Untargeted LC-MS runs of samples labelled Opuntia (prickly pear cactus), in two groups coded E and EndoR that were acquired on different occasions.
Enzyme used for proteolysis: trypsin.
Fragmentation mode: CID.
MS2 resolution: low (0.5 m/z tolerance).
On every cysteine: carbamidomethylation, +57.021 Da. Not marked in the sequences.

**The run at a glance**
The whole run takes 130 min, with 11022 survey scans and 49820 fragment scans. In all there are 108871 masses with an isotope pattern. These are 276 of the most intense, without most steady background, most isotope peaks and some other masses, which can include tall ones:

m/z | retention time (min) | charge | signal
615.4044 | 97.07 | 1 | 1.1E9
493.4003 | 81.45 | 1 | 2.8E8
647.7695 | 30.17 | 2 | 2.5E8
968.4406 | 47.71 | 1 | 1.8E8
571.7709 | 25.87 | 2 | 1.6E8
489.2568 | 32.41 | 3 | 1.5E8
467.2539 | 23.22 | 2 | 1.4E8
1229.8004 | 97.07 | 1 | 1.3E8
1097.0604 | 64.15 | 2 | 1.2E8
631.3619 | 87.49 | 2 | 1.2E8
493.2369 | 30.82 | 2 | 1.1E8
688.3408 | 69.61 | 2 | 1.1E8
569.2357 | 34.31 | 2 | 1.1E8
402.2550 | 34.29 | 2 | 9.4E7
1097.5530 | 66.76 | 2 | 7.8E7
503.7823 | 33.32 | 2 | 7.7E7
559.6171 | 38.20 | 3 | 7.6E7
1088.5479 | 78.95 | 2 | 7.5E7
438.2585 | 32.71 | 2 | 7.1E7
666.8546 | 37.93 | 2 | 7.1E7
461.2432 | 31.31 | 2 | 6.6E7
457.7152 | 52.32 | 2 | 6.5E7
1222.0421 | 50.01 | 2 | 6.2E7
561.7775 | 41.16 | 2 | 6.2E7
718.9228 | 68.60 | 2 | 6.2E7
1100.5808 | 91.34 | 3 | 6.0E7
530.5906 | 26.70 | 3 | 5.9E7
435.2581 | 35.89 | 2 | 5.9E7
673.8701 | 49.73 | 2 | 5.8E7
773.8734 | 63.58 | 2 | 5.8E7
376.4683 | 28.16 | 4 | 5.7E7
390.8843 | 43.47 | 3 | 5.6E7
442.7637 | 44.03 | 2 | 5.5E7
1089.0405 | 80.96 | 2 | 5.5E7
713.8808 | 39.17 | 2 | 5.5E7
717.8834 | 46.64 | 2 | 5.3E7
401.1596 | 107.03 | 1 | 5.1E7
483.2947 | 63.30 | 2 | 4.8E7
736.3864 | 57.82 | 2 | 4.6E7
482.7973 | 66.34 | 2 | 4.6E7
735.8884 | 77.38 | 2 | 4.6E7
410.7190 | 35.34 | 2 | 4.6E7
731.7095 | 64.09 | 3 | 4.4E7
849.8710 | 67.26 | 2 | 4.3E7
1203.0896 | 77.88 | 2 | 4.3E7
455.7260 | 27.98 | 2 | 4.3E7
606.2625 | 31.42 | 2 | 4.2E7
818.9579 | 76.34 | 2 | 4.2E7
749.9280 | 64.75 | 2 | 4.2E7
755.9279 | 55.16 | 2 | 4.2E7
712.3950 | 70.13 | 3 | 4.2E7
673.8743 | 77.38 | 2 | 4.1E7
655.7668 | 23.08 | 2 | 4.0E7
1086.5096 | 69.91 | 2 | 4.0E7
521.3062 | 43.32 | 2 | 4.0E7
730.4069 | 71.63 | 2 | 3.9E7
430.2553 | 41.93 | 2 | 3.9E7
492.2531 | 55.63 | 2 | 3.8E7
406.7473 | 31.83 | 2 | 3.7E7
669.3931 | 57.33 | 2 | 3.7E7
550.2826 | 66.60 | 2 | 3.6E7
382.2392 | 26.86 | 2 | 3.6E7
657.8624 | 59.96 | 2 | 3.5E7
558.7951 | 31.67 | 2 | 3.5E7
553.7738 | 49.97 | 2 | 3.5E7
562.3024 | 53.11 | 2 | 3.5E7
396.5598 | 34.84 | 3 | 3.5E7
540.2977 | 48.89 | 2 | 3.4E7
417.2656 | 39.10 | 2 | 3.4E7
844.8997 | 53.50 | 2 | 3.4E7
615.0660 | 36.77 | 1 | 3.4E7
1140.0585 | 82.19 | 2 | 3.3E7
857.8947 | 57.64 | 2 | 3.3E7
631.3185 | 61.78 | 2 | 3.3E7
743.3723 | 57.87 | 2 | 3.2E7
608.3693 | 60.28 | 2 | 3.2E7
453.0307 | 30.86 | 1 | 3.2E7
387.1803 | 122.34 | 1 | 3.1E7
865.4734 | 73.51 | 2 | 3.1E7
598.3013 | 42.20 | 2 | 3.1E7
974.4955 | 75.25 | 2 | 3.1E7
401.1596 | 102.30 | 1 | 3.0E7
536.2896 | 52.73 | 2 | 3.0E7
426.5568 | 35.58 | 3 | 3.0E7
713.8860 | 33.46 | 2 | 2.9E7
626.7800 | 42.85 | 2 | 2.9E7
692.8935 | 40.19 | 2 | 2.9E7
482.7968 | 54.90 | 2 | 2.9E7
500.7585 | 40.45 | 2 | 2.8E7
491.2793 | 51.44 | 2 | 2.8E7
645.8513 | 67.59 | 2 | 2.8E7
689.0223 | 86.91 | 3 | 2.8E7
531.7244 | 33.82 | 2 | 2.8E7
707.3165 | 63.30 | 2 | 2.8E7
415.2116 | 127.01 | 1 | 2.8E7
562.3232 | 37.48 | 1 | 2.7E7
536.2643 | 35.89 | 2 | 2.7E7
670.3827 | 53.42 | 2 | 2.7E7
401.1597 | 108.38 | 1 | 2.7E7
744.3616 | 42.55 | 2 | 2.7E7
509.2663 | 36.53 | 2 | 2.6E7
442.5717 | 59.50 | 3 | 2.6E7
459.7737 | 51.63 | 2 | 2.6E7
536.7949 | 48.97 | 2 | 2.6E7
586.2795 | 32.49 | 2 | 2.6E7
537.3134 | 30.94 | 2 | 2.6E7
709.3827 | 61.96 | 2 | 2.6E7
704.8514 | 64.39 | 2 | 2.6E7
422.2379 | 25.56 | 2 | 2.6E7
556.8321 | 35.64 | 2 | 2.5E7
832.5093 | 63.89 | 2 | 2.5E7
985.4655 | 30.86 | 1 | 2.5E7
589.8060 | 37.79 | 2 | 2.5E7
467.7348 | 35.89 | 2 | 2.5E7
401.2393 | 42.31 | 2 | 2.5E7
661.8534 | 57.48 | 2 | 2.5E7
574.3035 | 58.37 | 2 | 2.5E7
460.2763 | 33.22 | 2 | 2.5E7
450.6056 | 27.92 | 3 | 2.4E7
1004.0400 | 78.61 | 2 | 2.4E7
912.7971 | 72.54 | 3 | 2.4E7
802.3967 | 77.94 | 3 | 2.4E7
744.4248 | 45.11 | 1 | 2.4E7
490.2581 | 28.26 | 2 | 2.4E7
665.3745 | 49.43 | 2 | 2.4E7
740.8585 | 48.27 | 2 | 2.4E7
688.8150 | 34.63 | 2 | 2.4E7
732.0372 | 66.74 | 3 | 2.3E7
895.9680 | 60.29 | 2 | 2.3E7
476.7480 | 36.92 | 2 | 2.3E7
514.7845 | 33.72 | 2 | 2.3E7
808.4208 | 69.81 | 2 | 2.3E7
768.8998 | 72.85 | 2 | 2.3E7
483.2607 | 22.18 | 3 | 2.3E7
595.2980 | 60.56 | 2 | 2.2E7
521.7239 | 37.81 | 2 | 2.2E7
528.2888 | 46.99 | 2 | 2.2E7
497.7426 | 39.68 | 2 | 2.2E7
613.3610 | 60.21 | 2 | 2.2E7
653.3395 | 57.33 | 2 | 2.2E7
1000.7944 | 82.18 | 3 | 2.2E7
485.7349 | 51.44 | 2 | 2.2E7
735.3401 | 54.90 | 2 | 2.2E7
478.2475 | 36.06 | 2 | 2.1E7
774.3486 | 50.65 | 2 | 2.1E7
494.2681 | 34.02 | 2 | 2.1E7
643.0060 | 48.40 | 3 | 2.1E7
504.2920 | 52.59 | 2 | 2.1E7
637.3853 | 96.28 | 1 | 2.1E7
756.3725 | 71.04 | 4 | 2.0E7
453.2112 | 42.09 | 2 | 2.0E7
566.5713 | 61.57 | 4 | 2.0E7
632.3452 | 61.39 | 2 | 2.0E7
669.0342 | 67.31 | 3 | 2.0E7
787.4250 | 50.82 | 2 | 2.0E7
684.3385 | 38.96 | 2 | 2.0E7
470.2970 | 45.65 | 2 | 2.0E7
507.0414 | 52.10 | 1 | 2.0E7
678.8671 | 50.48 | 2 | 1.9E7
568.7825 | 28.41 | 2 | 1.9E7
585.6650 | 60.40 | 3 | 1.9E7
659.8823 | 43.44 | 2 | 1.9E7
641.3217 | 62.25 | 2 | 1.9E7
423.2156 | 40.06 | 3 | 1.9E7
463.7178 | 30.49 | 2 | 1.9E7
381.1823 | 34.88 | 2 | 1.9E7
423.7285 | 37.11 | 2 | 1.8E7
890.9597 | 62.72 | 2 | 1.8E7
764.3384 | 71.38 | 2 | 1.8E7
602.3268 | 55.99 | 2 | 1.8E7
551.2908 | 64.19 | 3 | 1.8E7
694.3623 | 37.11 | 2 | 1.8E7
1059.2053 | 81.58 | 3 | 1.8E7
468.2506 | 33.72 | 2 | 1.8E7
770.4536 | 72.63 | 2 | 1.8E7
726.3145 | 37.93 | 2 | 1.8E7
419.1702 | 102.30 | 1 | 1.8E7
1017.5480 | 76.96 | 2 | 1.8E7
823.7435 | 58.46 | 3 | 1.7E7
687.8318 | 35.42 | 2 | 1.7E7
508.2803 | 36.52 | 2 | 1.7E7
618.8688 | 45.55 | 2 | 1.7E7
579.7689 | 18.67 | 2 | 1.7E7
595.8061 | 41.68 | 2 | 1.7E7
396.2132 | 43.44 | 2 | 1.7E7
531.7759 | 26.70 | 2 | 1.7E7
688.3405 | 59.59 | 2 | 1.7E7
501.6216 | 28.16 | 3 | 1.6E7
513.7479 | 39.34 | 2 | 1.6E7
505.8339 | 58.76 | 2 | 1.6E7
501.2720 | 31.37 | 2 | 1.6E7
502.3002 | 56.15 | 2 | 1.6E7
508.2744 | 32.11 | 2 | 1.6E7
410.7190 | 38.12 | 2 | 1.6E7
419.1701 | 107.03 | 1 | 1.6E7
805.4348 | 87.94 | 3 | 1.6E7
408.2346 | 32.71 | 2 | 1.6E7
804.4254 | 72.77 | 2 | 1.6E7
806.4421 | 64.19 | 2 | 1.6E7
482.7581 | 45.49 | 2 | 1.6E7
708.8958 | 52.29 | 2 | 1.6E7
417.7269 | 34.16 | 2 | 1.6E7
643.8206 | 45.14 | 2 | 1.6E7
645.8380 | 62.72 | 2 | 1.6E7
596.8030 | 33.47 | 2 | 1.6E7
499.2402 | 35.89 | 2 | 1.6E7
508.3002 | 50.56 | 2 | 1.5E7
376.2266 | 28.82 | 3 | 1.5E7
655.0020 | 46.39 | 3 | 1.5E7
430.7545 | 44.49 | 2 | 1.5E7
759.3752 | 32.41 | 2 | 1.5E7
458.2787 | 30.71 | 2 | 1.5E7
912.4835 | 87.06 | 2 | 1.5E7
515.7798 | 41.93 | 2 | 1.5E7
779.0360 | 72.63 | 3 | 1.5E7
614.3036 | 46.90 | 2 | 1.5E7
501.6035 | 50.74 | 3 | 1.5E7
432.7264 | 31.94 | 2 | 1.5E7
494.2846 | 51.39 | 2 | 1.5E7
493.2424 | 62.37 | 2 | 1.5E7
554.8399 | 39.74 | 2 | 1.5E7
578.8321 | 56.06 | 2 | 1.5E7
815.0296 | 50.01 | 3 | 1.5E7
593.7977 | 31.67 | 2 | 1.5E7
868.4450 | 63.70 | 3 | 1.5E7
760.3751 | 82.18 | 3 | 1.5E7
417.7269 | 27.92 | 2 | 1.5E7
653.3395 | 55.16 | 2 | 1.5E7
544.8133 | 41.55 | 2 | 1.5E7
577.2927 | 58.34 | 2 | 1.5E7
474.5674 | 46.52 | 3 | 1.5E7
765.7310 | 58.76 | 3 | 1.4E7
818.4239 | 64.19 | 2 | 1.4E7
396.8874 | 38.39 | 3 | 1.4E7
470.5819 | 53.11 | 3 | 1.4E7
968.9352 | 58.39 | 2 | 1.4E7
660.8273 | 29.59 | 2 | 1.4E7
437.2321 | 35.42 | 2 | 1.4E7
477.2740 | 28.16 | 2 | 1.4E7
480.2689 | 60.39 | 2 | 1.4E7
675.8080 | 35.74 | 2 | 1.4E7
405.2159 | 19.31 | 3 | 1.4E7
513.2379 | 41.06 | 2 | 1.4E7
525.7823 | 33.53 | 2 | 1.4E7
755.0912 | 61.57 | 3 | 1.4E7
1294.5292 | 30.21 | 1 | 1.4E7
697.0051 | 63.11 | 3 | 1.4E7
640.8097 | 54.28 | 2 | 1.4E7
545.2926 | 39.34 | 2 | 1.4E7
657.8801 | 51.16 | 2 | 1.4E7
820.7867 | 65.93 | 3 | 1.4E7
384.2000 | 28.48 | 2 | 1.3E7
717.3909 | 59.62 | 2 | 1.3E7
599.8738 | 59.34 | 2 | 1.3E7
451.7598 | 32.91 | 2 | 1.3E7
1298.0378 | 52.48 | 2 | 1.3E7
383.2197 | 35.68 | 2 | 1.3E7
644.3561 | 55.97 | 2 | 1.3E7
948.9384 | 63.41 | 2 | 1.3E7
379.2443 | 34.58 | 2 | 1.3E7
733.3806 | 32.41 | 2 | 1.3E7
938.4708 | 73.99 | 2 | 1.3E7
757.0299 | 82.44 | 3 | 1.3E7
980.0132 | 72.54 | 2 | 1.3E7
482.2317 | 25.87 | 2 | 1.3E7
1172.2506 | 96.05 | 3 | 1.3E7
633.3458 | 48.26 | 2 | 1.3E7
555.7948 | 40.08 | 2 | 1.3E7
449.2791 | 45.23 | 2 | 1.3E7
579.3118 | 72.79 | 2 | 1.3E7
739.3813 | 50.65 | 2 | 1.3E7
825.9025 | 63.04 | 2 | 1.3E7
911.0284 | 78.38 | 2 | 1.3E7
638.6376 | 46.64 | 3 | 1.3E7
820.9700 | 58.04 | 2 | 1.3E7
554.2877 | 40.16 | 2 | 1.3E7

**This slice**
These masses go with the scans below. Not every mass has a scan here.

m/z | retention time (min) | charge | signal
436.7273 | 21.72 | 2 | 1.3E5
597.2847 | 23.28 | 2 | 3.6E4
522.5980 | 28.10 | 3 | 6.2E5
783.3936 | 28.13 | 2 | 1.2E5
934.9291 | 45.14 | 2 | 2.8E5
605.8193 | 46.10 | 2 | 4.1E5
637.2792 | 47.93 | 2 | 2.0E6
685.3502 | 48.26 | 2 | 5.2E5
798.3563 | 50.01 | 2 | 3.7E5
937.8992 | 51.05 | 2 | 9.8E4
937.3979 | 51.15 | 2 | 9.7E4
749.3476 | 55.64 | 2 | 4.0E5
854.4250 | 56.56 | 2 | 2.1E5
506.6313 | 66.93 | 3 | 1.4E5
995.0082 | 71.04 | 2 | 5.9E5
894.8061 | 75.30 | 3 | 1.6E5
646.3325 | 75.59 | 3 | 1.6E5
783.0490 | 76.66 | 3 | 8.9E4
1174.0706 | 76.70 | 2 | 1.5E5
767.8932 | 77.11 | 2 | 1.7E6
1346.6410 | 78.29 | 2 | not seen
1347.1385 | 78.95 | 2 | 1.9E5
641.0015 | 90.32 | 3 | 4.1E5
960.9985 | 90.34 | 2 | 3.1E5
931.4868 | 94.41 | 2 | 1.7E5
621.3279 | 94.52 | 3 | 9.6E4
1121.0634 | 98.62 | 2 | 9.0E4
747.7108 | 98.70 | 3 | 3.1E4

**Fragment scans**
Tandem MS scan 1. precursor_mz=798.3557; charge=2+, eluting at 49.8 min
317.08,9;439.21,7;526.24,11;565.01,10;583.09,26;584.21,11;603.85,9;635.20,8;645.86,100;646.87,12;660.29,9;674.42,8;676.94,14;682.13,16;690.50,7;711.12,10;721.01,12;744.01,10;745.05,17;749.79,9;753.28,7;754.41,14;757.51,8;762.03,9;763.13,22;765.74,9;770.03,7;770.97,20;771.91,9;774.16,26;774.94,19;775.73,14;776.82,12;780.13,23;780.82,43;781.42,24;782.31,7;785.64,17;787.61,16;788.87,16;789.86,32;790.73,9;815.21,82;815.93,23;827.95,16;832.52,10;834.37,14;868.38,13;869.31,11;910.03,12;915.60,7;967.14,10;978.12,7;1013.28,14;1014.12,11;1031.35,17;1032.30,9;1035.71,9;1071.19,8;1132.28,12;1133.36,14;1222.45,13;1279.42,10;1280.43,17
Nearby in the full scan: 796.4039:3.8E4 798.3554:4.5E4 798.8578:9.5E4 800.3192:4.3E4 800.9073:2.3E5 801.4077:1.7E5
Peak annotations: 317.08 b3 | 439.21 y3 | 526.24 y4 | 565.01 b5 | 583.09 y5 | 584.21 y5 isotope | 682.13 y6 | 753.28 y7 | 770.03 y13++ | 815.21 a7 | 868.38 y8 | 1013.28 b9 | 1014.12 b9 isotope | 1031.35 y9 | 1032.30 y9 isotope | 1132.28 y10 | 1279.42 y11
Top candidate: GCVFTYDAVGSYEK
Reliability: 99%

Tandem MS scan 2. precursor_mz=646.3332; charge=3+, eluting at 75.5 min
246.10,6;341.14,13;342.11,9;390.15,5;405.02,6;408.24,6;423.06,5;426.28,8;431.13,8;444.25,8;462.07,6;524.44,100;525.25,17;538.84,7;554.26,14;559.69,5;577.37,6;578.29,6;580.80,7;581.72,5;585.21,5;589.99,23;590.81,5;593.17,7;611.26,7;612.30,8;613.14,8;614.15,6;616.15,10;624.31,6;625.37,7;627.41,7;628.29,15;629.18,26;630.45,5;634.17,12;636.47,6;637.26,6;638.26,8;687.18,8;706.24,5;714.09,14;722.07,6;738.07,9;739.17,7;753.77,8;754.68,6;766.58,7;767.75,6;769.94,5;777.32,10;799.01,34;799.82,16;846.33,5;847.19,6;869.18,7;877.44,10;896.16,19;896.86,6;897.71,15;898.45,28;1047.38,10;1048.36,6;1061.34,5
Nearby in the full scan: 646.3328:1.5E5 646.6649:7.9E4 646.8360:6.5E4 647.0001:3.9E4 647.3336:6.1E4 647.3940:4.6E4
Peak annotations: 246.10 y2 | 405.02 b4 | 431.13 y4 | 580.80 b11++ | 612.30 y11++ | 616.15 b12++ | 706.24 y6 | 714.09 b7 | 753.77 b14++ | 777.32 y7 | 846.33 b16++ | 896.16 b17++ | 898.45 y16++ | 1061.34 b10
Top candidate: AAFDPLVAEFVAQM[+15.9949]GQVK
Reliability: 90%

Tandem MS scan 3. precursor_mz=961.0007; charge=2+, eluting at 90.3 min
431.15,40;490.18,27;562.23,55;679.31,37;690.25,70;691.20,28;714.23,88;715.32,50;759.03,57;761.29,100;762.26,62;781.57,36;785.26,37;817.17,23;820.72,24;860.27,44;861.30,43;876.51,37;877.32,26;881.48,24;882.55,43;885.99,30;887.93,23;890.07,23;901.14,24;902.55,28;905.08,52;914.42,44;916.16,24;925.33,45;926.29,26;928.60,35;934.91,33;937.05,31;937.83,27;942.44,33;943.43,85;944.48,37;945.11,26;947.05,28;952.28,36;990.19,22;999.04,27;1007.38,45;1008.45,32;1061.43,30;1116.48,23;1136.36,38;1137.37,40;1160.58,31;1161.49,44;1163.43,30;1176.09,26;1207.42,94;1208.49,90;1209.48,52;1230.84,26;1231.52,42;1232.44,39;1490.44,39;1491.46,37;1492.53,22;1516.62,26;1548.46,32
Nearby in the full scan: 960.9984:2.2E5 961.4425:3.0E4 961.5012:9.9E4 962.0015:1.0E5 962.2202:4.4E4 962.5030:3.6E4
Relative to scan 2, this peptide measures about 15.99 Da lighter. Shared peaks include that scan's b7, b10 and y4. Shifted by that mass, divided by the ion's charge: scan 2's y6 to 690.25, y7 to 761.29, y16++ to 890.07.
Peak annotations: 431.15 y4 | 562.23 y5 | 690.25 y6 | 691.20 y6 isotope | 714.23 b7 | 715.32 b7 isotope | 759.03 y14++ | 761.29 y7 | 762.26 y7 isotope | 785.26 b8 | 860.27 y8 | 890.07 y16++ | 914.42 b9 | 925.33 y17++ | 1007.38 y9 | 1008.45 y9 isotope | 1061.43 b10 | 1136.36 y10 | 1160.58 b11 | 1207.42 y11 | 1208.49 y11 isotope | 1231.52 b12 | 1232.44 b12 isotope | 1516.62 y14
Top candidate: AAFDPLVAEFVAQMGQVK
Reliability: 99%

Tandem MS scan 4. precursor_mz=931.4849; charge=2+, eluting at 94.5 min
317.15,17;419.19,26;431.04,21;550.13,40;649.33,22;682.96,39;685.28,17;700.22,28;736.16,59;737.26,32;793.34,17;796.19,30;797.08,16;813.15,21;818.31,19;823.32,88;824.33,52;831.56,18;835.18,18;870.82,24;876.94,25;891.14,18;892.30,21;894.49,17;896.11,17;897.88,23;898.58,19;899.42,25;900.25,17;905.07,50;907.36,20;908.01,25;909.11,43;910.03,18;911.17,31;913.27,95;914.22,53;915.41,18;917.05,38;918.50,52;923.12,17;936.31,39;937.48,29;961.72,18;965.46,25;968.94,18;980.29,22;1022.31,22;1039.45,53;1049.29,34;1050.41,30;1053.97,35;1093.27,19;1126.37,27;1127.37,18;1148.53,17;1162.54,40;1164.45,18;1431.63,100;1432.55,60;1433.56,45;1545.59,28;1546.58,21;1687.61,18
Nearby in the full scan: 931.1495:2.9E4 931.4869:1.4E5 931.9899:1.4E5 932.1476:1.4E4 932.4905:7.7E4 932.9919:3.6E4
Peak annotations: 419.19 y3 | 431.04 b4 | 550.13 y4 | 649.33 y5 | 700.22 b7 | 736.16 y6 | 737.26 y6 isotope | 796.19 b8-NH3 | 797.08 b8-NH3 isotope | 813.15 b8 | 823.32 y7 | 824.33 y7 isotope | 936.31 y8 | 937.48 y8 isotope | 1022.31 b10-NH3 | 1039.45 b10 | 1049.29 y9 | 1126.37 b11 | 1127.37 b11 isotope | 1162.54 y10 | 1431.63 y13 | 1432.55 y13 isotope | 1545.59 y14 | 1546.58 y14 isotope | 1687.61 b16
Top candidate: NMANPTALLLSSVMMLR
Reliability: 99%

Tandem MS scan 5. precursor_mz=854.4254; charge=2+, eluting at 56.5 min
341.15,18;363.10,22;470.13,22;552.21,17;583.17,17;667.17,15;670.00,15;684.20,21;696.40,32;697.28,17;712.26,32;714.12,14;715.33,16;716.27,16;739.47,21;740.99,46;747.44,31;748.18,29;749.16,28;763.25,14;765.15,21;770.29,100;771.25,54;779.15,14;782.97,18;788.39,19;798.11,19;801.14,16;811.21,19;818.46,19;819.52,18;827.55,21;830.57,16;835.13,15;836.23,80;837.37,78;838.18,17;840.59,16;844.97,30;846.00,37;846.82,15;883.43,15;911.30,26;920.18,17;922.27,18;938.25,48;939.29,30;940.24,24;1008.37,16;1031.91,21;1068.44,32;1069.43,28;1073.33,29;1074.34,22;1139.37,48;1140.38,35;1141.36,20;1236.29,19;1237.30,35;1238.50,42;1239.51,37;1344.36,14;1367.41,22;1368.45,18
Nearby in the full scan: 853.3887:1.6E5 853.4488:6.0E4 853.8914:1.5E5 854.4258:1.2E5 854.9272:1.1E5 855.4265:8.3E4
Peak annotations: 341.15 b3 | 470.13 b4 | 552.21 b5-NH3 | 684.20 y11++ | 696.40 y5 | 697.28 y5 isotope | 740.99 y12++ | 811.21 y6 | 922.27 y7-NH3 | 1068.44 y8 | 1139.37 y9 | 1140.38 y9 isotope | 1238.50 y10 | 1239.51 y10 isotope | 1367.41 y11 | 1368.45 y11 isotope
Top candidate: NLIEVAEQDYEKEK
Reliability: 50%
Close rivals: NLLEVAEQDYEKEK (prob. 50%)
Mass alone cannot separate the I and L versions.

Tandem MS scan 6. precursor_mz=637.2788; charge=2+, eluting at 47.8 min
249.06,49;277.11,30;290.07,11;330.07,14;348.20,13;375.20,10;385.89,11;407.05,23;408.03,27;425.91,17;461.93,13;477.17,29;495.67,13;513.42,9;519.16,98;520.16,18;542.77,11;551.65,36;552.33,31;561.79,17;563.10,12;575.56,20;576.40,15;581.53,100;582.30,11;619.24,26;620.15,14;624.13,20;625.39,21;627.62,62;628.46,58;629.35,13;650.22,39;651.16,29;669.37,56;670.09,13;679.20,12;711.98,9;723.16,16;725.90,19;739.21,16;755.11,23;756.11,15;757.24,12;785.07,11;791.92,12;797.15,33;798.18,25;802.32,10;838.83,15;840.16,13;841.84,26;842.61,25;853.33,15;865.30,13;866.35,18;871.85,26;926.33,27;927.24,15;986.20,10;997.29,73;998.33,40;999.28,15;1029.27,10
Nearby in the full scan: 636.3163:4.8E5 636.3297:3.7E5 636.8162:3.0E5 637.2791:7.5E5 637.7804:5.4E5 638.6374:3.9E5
Peak annotations: 249.06 a2 | 277.11 b2 | 290.07 y2 | 330.07 b3-H2O | 348.20 b3 | 477.17 b4 | 519.16 y5 | 520.16 y5 isotope | 650.22 y6 | 797.15 y7 | 926.33 y8 | 927.24 y8 isotope | 997.29 y9 | 998.33 y9 isotope
Top candidate: YLAEFMGGDDR
Reliability: 99%

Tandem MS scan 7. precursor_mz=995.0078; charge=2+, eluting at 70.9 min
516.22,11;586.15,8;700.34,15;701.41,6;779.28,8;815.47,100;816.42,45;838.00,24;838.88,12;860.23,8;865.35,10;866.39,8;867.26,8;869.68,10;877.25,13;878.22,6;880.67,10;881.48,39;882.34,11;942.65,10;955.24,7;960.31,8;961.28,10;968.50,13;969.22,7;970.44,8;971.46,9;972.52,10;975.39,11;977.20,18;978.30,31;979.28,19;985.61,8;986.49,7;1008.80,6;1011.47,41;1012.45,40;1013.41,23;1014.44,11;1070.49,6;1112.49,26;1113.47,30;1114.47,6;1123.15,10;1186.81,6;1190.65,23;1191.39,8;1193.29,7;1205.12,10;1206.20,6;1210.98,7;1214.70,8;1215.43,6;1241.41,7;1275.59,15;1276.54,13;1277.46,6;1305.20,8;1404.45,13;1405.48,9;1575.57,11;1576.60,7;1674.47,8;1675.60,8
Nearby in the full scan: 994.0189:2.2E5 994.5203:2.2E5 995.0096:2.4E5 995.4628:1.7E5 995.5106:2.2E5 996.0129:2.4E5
Peak annotations: 516.22 y5 | 586.15 b5 | 700.34 y7 | 701.41 y7 isotope | 779.28 y15-H2O++ | 815.47 y8 | 816.42 y8 isotope | 838.00 y16++ | 860.23 b7-NH3 | 877.25 b7 | 878.22 b7 isotope | 960.31 b8-H2O | 961.28 b8-NH3 | 978.30 b8 | 979.28 b8 isotope | 1011.47 y10 | 1112.49 y11 | 1275.59 y12 | 1276.54 y12 isotope | 1575.57 y15 | 1576.60 y15 isotope
Top candidate: WQVGDQYTPVDAIAQGLK
Reliability: 99%

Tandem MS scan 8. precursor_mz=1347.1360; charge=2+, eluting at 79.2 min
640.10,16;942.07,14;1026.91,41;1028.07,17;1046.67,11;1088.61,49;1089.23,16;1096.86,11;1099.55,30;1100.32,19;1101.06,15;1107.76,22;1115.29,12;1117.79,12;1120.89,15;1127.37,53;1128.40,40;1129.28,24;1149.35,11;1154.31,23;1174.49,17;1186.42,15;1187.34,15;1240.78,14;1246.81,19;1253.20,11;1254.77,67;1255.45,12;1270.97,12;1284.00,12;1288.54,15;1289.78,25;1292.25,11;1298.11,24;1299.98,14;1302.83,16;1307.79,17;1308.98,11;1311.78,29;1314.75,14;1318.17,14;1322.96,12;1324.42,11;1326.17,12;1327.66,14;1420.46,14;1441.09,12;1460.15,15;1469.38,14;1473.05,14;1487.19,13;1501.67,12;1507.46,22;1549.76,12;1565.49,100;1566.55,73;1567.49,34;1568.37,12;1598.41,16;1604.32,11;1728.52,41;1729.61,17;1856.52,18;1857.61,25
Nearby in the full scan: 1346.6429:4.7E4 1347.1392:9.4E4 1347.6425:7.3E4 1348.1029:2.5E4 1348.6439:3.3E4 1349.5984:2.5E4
Peak annotations: 640.10 b5 | 1026.91 y20++ | 1127.37 b10 | 1128.40 b10 isotope | 1129.28 y10 | 1186.42 y11 | 1565.49 y15 | 1566.55 y15 isotope | 1728.52 y16 | 1729.61 y16 isotope | 1856.52 y18 | 1857.61 y18 isotope
Top candidate: WPLGWPVGAYPGPQGPYYCGVGADK at M+1
Reliability: 55%

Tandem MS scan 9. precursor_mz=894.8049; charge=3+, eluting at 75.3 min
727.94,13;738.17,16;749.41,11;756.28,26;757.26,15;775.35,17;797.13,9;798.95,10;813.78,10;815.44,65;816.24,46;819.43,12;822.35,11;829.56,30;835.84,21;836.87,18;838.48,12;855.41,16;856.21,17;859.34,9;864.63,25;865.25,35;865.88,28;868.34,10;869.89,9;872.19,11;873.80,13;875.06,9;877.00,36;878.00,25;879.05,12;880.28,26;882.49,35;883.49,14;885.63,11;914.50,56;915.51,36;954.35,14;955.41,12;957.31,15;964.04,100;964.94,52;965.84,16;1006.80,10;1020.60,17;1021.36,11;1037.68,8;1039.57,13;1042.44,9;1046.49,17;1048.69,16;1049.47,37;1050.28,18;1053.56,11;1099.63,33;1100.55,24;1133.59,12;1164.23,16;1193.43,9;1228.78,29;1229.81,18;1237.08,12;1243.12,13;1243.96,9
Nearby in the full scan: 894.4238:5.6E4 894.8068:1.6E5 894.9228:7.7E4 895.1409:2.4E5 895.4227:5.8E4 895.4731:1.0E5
Peak annotations: 756.28 b7 | 757.26 b7 isotope | 815.44 y15++ | 855.41 b8 | 865.25 y16++ | 914.50 y17++ | 964.04 y18++ | 1020.60 y19++ | 1049.47 y20++ | 1053.56 b10 | 1099.63 y21++ | 1164.23 y22++ | 1228.78 y23++
Top candidate: LLEETGIVVVPGSGFGQVPGTWHFR
Reliability: 90%

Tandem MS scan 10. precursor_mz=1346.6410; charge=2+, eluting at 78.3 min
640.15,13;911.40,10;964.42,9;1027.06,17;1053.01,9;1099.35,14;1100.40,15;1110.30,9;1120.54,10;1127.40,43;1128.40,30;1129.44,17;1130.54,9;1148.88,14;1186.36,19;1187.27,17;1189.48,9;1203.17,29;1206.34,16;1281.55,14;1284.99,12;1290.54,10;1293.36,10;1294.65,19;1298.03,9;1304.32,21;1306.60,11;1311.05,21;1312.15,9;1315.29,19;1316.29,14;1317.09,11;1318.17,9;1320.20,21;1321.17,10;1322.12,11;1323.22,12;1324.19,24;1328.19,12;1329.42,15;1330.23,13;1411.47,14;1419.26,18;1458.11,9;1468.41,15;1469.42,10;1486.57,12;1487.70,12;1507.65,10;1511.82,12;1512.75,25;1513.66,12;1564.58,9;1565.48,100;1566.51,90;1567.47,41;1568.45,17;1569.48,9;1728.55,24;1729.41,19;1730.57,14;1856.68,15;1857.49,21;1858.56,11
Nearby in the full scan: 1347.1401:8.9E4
Peak annotations: 640.15 b5 | 964.42 b9 | 1027.06 y20++ | 1099.35 a10 | 1127.40 b10 | 1128.40 b10 isotope | 1186.36 y11 | 1187.27 y11 isotope | 1281.55 b12 | 1411.47 y13 | 1468.41 y14 | 1469.42 y14 isotope | 1565.48 y15 | 1566.51 y15 isotope | 1728.55 y16 | 1729.41 y16 isotope | 1856.68 y18 | 1857.49 y18 isotope
Top candidate: WPLGWPVGAYPGPQGPYYCGVGADK
Reliability: 90%

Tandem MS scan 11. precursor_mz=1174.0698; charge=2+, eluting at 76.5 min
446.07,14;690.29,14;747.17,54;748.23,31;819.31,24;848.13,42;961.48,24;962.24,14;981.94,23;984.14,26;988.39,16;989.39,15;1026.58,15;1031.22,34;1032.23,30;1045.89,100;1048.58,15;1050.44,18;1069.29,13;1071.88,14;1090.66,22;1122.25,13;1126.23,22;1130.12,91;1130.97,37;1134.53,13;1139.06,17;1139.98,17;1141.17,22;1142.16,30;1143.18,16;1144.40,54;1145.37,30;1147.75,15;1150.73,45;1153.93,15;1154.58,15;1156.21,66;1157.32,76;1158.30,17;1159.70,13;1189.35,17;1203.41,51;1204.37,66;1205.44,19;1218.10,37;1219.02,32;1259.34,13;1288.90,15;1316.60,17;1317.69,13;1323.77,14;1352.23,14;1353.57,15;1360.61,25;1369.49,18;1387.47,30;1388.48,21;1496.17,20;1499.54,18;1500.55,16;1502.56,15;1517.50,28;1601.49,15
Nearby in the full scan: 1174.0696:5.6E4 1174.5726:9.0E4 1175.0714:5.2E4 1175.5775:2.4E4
Peak annotations: 446.07 y4 | 690.29 y6 | 747.17 y7 | 748.23 y7 isotope | 848.13 y8 | 961.48 y9 | 1031.22 b10 | 1144.40 b11 | 1145.37 b11 isotope | 1203.41 y11 | 1316.60 y12 | 1317.69 y12 isotope | 1369.49 b13-NH3 or y13-H2O | 1387.47 y13 | 1388.48 y13 isotope | 1499.54 b14 | 1500.55 b14 isotope
Top candidate: VLAMESEAEALNQLTGDELEGK
Reliability: 90%

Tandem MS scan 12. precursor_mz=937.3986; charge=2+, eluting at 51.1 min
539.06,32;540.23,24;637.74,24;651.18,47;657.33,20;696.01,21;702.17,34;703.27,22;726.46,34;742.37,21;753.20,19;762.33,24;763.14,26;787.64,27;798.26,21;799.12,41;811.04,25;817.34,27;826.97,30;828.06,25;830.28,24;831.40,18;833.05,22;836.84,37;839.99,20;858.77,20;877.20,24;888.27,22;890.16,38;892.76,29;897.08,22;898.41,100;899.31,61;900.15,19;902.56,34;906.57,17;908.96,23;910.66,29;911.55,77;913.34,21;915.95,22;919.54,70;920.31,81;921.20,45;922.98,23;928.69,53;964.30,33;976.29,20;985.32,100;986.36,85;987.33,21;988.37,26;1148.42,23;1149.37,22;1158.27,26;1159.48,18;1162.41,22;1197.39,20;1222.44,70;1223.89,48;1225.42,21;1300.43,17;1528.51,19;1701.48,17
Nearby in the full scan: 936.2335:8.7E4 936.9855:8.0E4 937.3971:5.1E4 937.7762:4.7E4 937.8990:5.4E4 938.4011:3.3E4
Peak annotations: 539.06 y4 | 702.17 y5 | 898.41 y7 | 899.31 y7 isotope | 928.69 parent-H2O++ | 976.29 b8 | 985.32 y8 | 1148.42 y9
Top candidate: FAESCMYSPVYSNYR
Reliability: 90%

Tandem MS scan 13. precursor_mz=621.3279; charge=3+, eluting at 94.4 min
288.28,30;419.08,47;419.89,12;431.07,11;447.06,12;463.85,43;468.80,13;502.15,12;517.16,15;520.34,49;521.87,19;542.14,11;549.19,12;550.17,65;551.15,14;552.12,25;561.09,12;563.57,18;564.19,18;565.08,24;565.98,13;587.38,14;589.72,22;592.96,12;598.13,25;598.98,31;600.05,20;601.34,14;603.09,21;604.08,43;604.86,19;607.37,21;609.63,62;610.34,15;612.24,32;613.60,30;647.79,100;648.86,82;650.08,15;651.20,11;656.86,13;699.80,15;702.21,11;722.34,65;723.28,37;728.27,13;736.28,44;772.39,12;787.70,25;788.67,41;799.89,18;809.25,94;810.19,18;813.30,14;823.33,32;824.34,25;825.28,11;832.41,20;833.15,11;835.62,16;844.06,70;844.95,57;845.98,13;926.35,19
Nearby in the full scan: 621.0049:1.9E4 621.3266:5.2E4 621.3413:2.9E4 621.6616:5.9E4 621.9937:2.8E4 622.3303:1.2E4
Same neutral mass as scan 4, at another charge and at about the same time. Shared peaks include that scan's b4, b8, y3, y4, y6 and y7.
Peak annotations: 288.28 y2 | 419.08 y3 | 419.89 y3 isotope | 431.07 b4 | 463.85 b9++ | 468.80 y8++ | 520.34 b10++ | 550.17 y4 | 551.15 y4 isotope | 607.37 b12++ | 647.79 b13-H2O++ | 656.86 b13++ | 722.34 b14++ | 736.28 y6 | 787.70 b15++ | 809.25 y15++ | 813.30 b8 | 823.33 y7 | 926.35 b9
Top candidate: NMANPTALLLSSVMMLR
Reliability: 99%

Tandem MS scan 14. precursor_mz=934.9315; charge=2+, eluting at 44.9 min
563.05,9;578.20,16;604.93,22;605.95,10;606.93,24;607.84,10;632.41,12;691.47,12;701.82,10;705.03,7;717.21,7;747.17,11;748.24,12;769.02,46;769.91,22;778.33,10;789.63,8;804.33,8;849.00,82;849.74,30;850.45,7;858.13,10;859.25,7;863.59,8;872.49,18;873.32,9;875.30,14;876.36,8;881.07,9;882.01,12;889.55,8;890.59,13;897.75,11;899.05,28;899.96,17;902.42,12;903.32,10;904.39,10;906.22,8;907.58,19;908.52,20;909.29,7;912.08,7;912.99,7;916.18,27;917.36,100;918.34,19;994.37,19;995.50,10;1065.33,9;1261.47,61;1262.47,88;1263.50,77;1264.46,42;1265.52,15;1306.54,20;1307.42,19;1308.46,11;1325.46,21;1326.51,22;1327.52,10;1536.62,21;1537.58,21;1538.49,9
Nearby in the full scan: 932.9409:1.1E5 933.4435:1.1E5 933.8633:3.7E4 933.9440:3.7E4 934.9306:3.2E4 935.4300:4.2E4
Peak annotations: 578.20 y5 | 691.47 y6 | 769.02 y14++ | 778.33 y7 | 804.33 b7 | 849.00 y15++ | 875.30 b8 | 876.36 b8 isotope | 889.55 y8-H2O | 907.58 y8 | 994.37 y9 | 995.50 y9 isotope | 1065.33 y10 | 1325.46 y12 | 1326.51 y12 isotope | 1536.62 y14 | 1537.58 y14 isotope
Top candidate: TACPNPYASESISLACK
Reliability: 99%

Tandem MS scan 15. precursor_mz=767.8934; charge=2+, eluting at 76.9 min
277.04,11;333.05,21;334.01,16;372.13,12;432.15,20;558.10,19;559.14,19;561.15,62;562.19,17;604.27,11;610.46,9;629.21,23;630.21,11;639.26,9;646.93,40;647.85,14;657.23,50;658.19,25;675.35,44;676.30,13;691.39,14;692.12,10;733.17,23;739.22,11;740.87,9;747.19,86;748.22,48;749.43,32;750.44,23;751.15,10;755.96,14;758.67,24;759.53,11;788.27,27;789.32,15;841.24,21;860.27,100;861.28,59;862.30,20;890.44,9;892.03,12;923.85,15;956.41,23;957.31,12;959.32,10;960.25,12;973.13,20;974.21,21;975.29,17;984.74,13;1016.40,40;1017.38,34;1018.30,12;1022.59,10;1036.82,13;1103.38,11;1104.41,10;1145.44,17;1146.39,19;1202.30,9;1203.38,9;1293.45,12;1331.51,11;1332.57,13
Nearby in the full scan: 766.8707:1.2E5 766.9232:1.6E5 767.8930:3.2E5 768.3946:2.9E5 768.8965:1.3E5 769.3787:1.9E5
Peak annotations: 333.05 y3 | 372.13 b3-H2O | 432.15 y4 | 558.10 b5-H2O | 561.15 y5 | 562.19 y5 isotope | 646.93 y11++ | 657.23 b6-H2O | 658.19 b6-H2O isotope | 675.35 b6 | 676.30 b6 isotope | 747.19 y6 | 748.22 y6 isotope | 758.67 parent-H2O++ | 788.27 b7 | 789.32 b7 isotope | 860.27 y7 | 861.28 y7 isotope | 956.41 b8-H2O | 957.31 b8-H2O isotope | 959.32 y8 | 1016.40 y9 | 1103.38 b9 | 1104.41 b9 isotope | 1145.44 y10 | 1331.51 b11
Top candidate: ELFEGVLWEVEGK
Reliability: 99%

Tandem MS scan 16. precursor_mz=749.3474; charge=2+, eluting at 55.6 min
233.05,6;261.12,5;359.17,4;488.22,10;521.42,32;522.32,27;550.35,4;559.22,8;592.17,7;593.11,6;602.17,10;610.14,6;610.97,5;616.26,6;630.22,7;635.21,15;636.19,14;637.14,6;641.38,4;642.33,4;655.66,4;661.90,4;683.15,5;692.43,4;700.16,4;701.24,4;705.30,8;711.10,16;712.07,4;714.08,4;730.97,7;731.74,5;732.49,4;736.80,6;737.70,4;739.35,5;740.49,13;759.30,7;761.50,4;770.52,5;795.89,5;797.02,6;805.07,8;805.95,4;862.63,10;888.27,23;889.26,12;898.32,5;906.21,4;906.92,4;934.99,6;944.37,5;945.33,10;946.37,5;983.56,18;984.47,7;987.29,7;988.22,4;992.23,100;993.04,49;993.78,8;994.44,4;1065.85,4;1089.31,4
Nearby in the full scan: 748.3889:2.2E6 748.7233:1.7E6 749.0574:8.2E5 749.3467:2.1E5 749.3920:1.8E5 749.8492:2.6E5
Peak annotations: 261.12 b2-H2O | 359.17 y3 | 488.22 y4 | 559.22 y5 | 592.17 b5-H2O | 610.14 b5 | 630.22 y6 | 711.10 a6 | 740.49 parent-H2O++ | 759.30 y7 | 888.27 y8 | 889.26 y8 isotope | 992.23 b9-H2O | 993.04 b9-H2O isotope
Top candidate: YDMTVEEAAELAR
Reliability: 99%

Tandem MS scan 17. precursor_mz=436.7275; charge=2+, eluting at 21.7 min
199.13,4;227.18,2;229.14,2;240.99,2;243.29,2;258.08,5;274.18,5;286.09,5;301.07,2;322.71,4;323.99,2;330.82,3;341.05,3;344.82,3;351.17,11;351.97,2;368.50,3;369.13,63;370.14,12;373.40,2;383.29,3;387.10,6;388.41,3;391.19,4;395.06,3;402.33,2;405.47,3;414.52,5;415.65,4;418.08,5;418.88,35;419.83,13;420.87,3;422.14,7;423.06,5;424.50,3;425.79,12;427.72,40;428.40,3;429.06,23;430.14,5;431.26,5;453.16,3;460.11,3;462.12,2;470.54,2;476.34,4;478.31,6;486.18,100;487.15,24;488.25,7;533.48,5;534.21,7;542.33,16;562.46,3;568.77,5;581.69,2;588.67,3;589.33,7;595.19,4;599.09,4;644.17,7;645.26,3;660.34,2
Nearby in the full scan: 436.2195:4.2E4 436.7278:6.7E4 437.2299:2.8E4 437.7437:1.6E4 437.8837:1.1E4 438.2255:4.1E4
Peak annotations: 229.14 b2 | 258.08 a3 | 274.18 y2 | 286.09 b3 | 369.13 b4-H2O | 370.14 b4-H2O isotope | 387.10 b4 | 427.72 parent-H2O++ | 486.18 y4 | 487.15 y4 isotope
Top candidate: EVGTPDVR
Reliability: 65%

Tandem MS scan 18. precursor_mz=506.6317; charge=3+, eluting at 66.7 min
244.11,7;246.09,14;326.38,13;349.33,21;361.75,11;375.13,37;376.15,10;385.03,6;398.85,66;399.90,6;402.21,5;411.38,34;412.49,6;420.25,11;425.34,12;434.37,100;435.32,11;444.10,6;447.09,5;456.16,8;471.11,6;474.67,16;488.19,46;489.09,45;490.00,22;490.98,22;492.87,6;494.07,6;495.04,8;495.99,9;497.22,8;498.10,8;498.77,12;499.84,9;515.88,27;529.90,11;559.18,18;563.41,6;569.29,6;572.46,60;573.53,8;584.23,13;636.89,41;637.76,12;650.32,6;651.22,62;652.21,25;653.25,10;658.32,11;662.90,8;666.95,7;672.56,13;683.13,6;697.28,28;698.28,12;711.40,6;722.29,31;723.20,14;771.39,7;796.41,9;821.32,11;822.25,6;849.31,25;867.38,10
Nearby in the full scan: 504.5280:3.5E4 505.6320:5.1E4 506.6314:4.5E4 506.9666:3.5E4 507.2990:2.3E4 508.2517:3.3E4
Peak annotations: 246.09 y2 | 349.33 b7++ | 361.75 y6++ | 375.13 y3 | 376.15 y3 isotope | 398.85 b8++ | 402.21 y7-H2O++ | 411.38 y7++ | 425.34 b9-H2O++ | 434.37 b9++ | 488.19 y4 | 515.88 b10++ | 563.41 b11-H2O++ | 572.46 b11++ | 584.23 b6 | 636.89 b12++ | 651.22 y5 | 652.21 y5 isotope | 672.56 b13++ or y13-H2O++ | 697.28 b7 | 698.28 b7 isotope | 722.29 y6 | 723.20 y6 isotope | 796.41 b8 | 821.32 y7 | 822.25 y7 isotope | 867.38 b9
Top candidate: RTVGGLIVAYLEAR
Reliability: 99%

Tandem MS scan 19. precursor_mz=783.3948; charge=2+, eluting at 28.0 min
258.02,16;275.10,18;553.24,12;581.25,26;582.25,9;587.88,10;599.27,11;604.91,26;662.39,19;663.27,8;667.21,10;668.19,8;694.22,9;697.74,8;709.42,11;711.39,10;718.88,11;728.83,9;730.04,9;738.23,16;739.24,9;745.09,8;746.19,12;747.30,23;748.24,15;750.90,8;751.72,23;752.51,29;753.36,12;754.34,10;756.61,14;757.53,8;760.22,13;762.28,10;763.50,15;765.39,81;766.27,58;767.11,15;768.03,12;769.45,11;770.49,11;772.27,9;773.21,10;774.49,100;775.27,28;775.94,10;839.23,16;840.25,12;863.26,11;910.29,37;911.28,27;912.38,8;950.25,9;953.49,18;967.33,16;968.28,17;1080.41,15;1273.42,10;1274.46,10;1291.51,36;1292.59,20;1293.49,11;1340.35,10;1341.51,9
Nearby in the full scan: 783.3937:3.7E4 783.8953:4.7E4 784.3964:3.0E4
Peak annotations: 258.02 y2-NH3 | 275.10 y2 | 553.24 y4 | 581.25 b5-H2O | 599.27 b5 | 604.91 y10++ | 662.39 y11++ | 667.21 y5 | 718.88 y12++ | 738.23 y6 | 739.24 y6 isotope | 774.49 parent-H2O++ | 839.23 y7 | 967.33 y8 | 1080.41 y9 | 1273.42 b11-H2O | 1274.46 b11-NH3 | 1291.51 b11 | 1292.59 b11 isotope
Top candidate: ELDKLQTANYDQK
Reliability: 99%

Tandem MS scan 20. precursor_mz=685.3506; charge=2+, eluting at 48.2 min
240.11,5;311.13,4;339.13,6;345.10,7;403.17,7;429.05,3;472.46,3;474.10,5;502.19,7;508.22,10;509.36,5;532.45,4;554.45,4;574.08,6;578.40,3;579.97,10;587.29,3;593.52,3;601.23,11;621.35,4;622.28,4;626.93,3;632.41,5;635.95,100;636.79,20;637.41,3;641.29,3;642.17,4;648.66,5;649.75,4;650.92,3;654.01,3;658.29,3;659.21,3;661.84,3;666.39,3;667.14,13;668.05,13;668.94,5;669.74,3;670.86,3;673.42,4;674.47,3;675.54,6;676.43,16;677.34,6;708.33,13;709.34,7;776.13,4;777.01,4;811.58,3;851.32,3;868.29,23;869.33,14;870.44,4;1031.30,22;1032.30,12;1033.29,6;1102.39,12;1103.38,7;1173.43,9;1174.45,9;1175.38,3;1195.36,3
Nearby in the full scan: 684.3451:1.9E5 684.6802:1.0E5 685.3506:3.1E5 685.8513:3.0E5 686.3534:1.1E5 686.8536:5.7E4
Peak annotations: 240.11 a3 | 311.13 a4 | 339.13 b4 | 345.10 y3 | 474.10 a5 | 502.19 b5 | 508.22 y4 | 587.29 y10++ | 621.35 y5 | 635.95 y11++ | 676.43 parent-H2O++ | 708.33 y6 | 709.34 y6 isotope | 851.32 y7-NH3 | 868.29 y7 | 869.33 y7 isotope | 1031.30 y8 | 1032.30 y8 isotope | 1102.39 y9 | 1103.38 y9 isotope | 1173.43 y10
Top candidate: VPAAYCSIYGIR
Reliability: 99%

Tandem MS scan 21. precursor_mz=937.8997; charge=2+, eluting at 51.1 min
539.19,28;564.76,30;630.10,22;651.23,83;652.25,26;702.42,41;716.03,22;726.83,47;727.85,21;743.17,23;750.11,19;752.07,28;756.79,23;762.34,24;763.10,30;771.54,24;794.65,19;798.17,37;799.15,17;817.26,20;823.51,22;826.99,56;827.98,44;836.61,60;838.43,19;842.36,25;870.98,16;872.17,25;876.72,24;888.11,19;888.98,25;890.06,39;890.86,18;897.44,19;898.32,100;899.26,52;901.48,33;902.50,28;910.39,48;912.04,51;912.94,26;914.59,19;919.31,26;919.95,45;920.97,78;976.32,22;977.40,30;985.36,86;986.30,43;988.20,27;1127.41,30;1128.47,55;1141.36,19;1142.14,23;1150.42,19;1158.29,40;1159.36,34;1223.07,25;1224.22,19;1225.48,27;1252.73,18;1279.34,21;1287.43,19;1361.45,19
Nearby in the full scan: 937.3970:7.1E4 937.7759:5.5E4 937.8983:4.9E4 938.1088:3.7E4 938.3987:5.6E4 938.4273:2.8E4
Peak annotations: 539.19 y4 | 702.42 y5 | 898.32 y7 | 899.26 y7 isotope | 976.32 b8 | 985.36 y8 | 986.30 y8 isotope | 1279.34 y10
Top candidate: FAESCMYSPVYSNYR at M+1
Reliability: 80%

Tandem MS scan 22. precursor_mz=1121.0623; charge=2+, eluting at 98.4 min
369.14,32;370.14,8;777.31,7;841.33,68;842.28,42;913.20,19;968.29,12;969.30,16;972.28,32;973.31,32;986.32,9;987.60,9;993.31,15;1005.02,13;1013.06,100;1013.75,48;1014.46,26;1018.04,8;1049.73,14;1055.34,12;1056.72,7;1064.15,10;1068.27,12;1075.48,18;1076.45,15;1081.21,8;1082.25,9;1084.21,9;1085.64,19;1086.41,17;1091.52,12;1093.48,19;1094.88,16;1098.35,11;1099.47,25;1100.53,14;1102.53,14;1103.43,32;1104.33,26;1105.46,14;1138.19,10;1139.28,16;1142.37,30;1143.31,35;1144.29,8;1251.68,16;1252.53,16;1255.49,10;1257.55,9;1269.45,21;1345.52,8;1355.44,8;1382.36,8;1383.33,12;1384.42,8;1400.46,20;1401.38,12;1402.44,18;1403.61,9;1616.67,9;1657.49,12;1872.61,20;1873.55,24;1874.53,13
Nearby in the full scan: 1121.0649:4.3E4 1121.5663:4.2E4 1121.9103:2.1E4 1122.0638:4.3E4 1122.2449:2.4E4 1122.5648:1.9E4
Peak annotations: 369.14 y3 | 370.14 y3 isotope | 841.33 y7 | 842.28 y7 isotope | 968.29 b9-H2O | 969.30 b9-NH3 | 972.28 y8 | 986.32 b9 | 1013.06 y18++ | 1056.72 y19++ | 1081.21 b10-H2O | 1082.25 b10-NH3 | 1085.64 y9 | 1099.47 b10 | 1100.53 b10 isotope | 1139.28 b11-NH3 | 1142.37 y10 | 1252.53 b12-NH3 | 1255.49 y11 | 1269.45 b12 | 1382.36 b13-H2O | 1383.33 b13-NH3 | 1384.42 b13-NH3 isotope | 1400.46 b13 | 1401.38 b13 isotope | 1402.44 y12 | 1403.61 y12 isotope | 1872.61 b17 | 1873.55 b17 isotope
Top candidate: ESPGGPWQFIGLMPLFDPPR
Reliability: 90%

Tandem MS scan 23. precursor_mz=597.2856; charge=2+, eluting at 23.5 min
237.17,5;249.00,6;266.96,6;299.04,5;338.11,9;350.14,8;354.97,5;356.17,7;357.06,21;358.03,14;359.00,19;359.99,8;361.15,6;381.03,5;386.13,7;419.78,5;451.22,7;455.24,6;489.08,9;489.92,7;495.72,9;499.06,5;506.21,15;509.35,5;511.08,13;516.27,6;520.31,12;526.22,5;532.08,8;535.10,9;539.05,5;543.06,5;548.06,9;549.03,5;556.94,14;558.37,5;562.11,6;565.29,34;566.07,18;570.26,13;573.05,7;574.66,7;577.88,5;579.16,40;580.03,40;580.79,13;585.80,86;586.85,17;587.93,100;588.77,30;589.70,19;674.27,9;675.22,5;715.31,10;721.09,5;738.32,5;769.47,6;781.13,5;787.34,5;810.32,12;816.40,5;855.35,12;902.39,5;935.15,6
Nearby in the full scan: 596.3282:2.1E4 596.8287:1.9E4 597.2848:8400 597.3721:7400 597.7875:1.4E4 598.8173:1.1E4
Peak annotations: none made
Top candidate: unidentified

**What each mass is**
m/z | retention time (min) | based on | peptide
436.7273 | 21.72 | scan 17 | EVGTPDVR (uncertain)
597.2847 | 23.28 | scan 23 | unlabelled
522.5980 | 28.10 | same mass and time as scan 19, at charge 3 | ELDKLQTANYDQK
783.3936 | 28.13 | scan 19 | ELDKLQTANYDQK
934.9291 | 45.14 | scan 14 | TACPNPYASESISLACK
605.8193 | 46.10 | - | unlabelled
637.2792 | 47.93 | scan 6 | YLAEFMGGDDR
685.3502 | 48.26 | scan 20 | VPAAYCSIYGIR
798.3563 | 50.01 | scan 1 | GCVFTYDAVGSYEK
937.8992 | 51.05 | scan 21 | FAESCMYSPVYSNYR at M+1 (uncertain)
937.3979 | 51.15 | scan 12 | FAESCMYSPVYSNYR
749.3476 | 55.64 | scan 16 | YDMTVEEAAELAR
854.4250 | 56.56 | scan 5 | NLIEVAEQDYEKEK (I or L uncertain)
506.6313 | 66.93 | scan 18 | RTVGGLIVAYLEAR
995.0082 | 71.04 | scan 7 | WQVGDQYTPVDAIAQGLK
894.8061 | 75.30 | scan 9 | LLEETGIVVVPGSGFGQVPGTWHFR
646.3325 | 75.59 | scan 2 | AAFDPLVAEFVAQM[+15.9949]GQVK
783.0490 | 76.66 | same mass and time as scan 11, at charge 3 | VLAMESEAEALNQLTGDELEGK
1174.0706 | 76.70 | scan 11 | VLAMESEAEALNQLTGDELEGK
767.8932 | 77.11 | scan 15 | ELFEGVLWEVEGK
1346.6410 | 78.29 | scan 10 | WPLGWPVGAYPGPQGPYYCGVGADK
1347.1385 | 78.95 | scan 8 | WPLGWPVGAYPGPQGPYYCGVGADK at M+1 (uncertain)
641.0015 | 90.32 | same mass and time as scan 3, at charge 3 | AAFDPLVAEFVAQMGQVK
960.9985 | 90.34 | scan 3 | AAFDPLVAEFVAQMGQVK
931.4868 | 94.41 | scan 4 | NMANPTALLLSSVMMLR
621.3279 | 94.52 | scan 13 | NMANPTALLLSSVMMLR
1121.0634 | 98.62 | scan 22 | ESPGGPWQFIGLMPLFDPPR
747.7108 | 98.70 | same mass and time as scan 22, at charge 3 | ESPGGPWQFIGLMPLFDPPR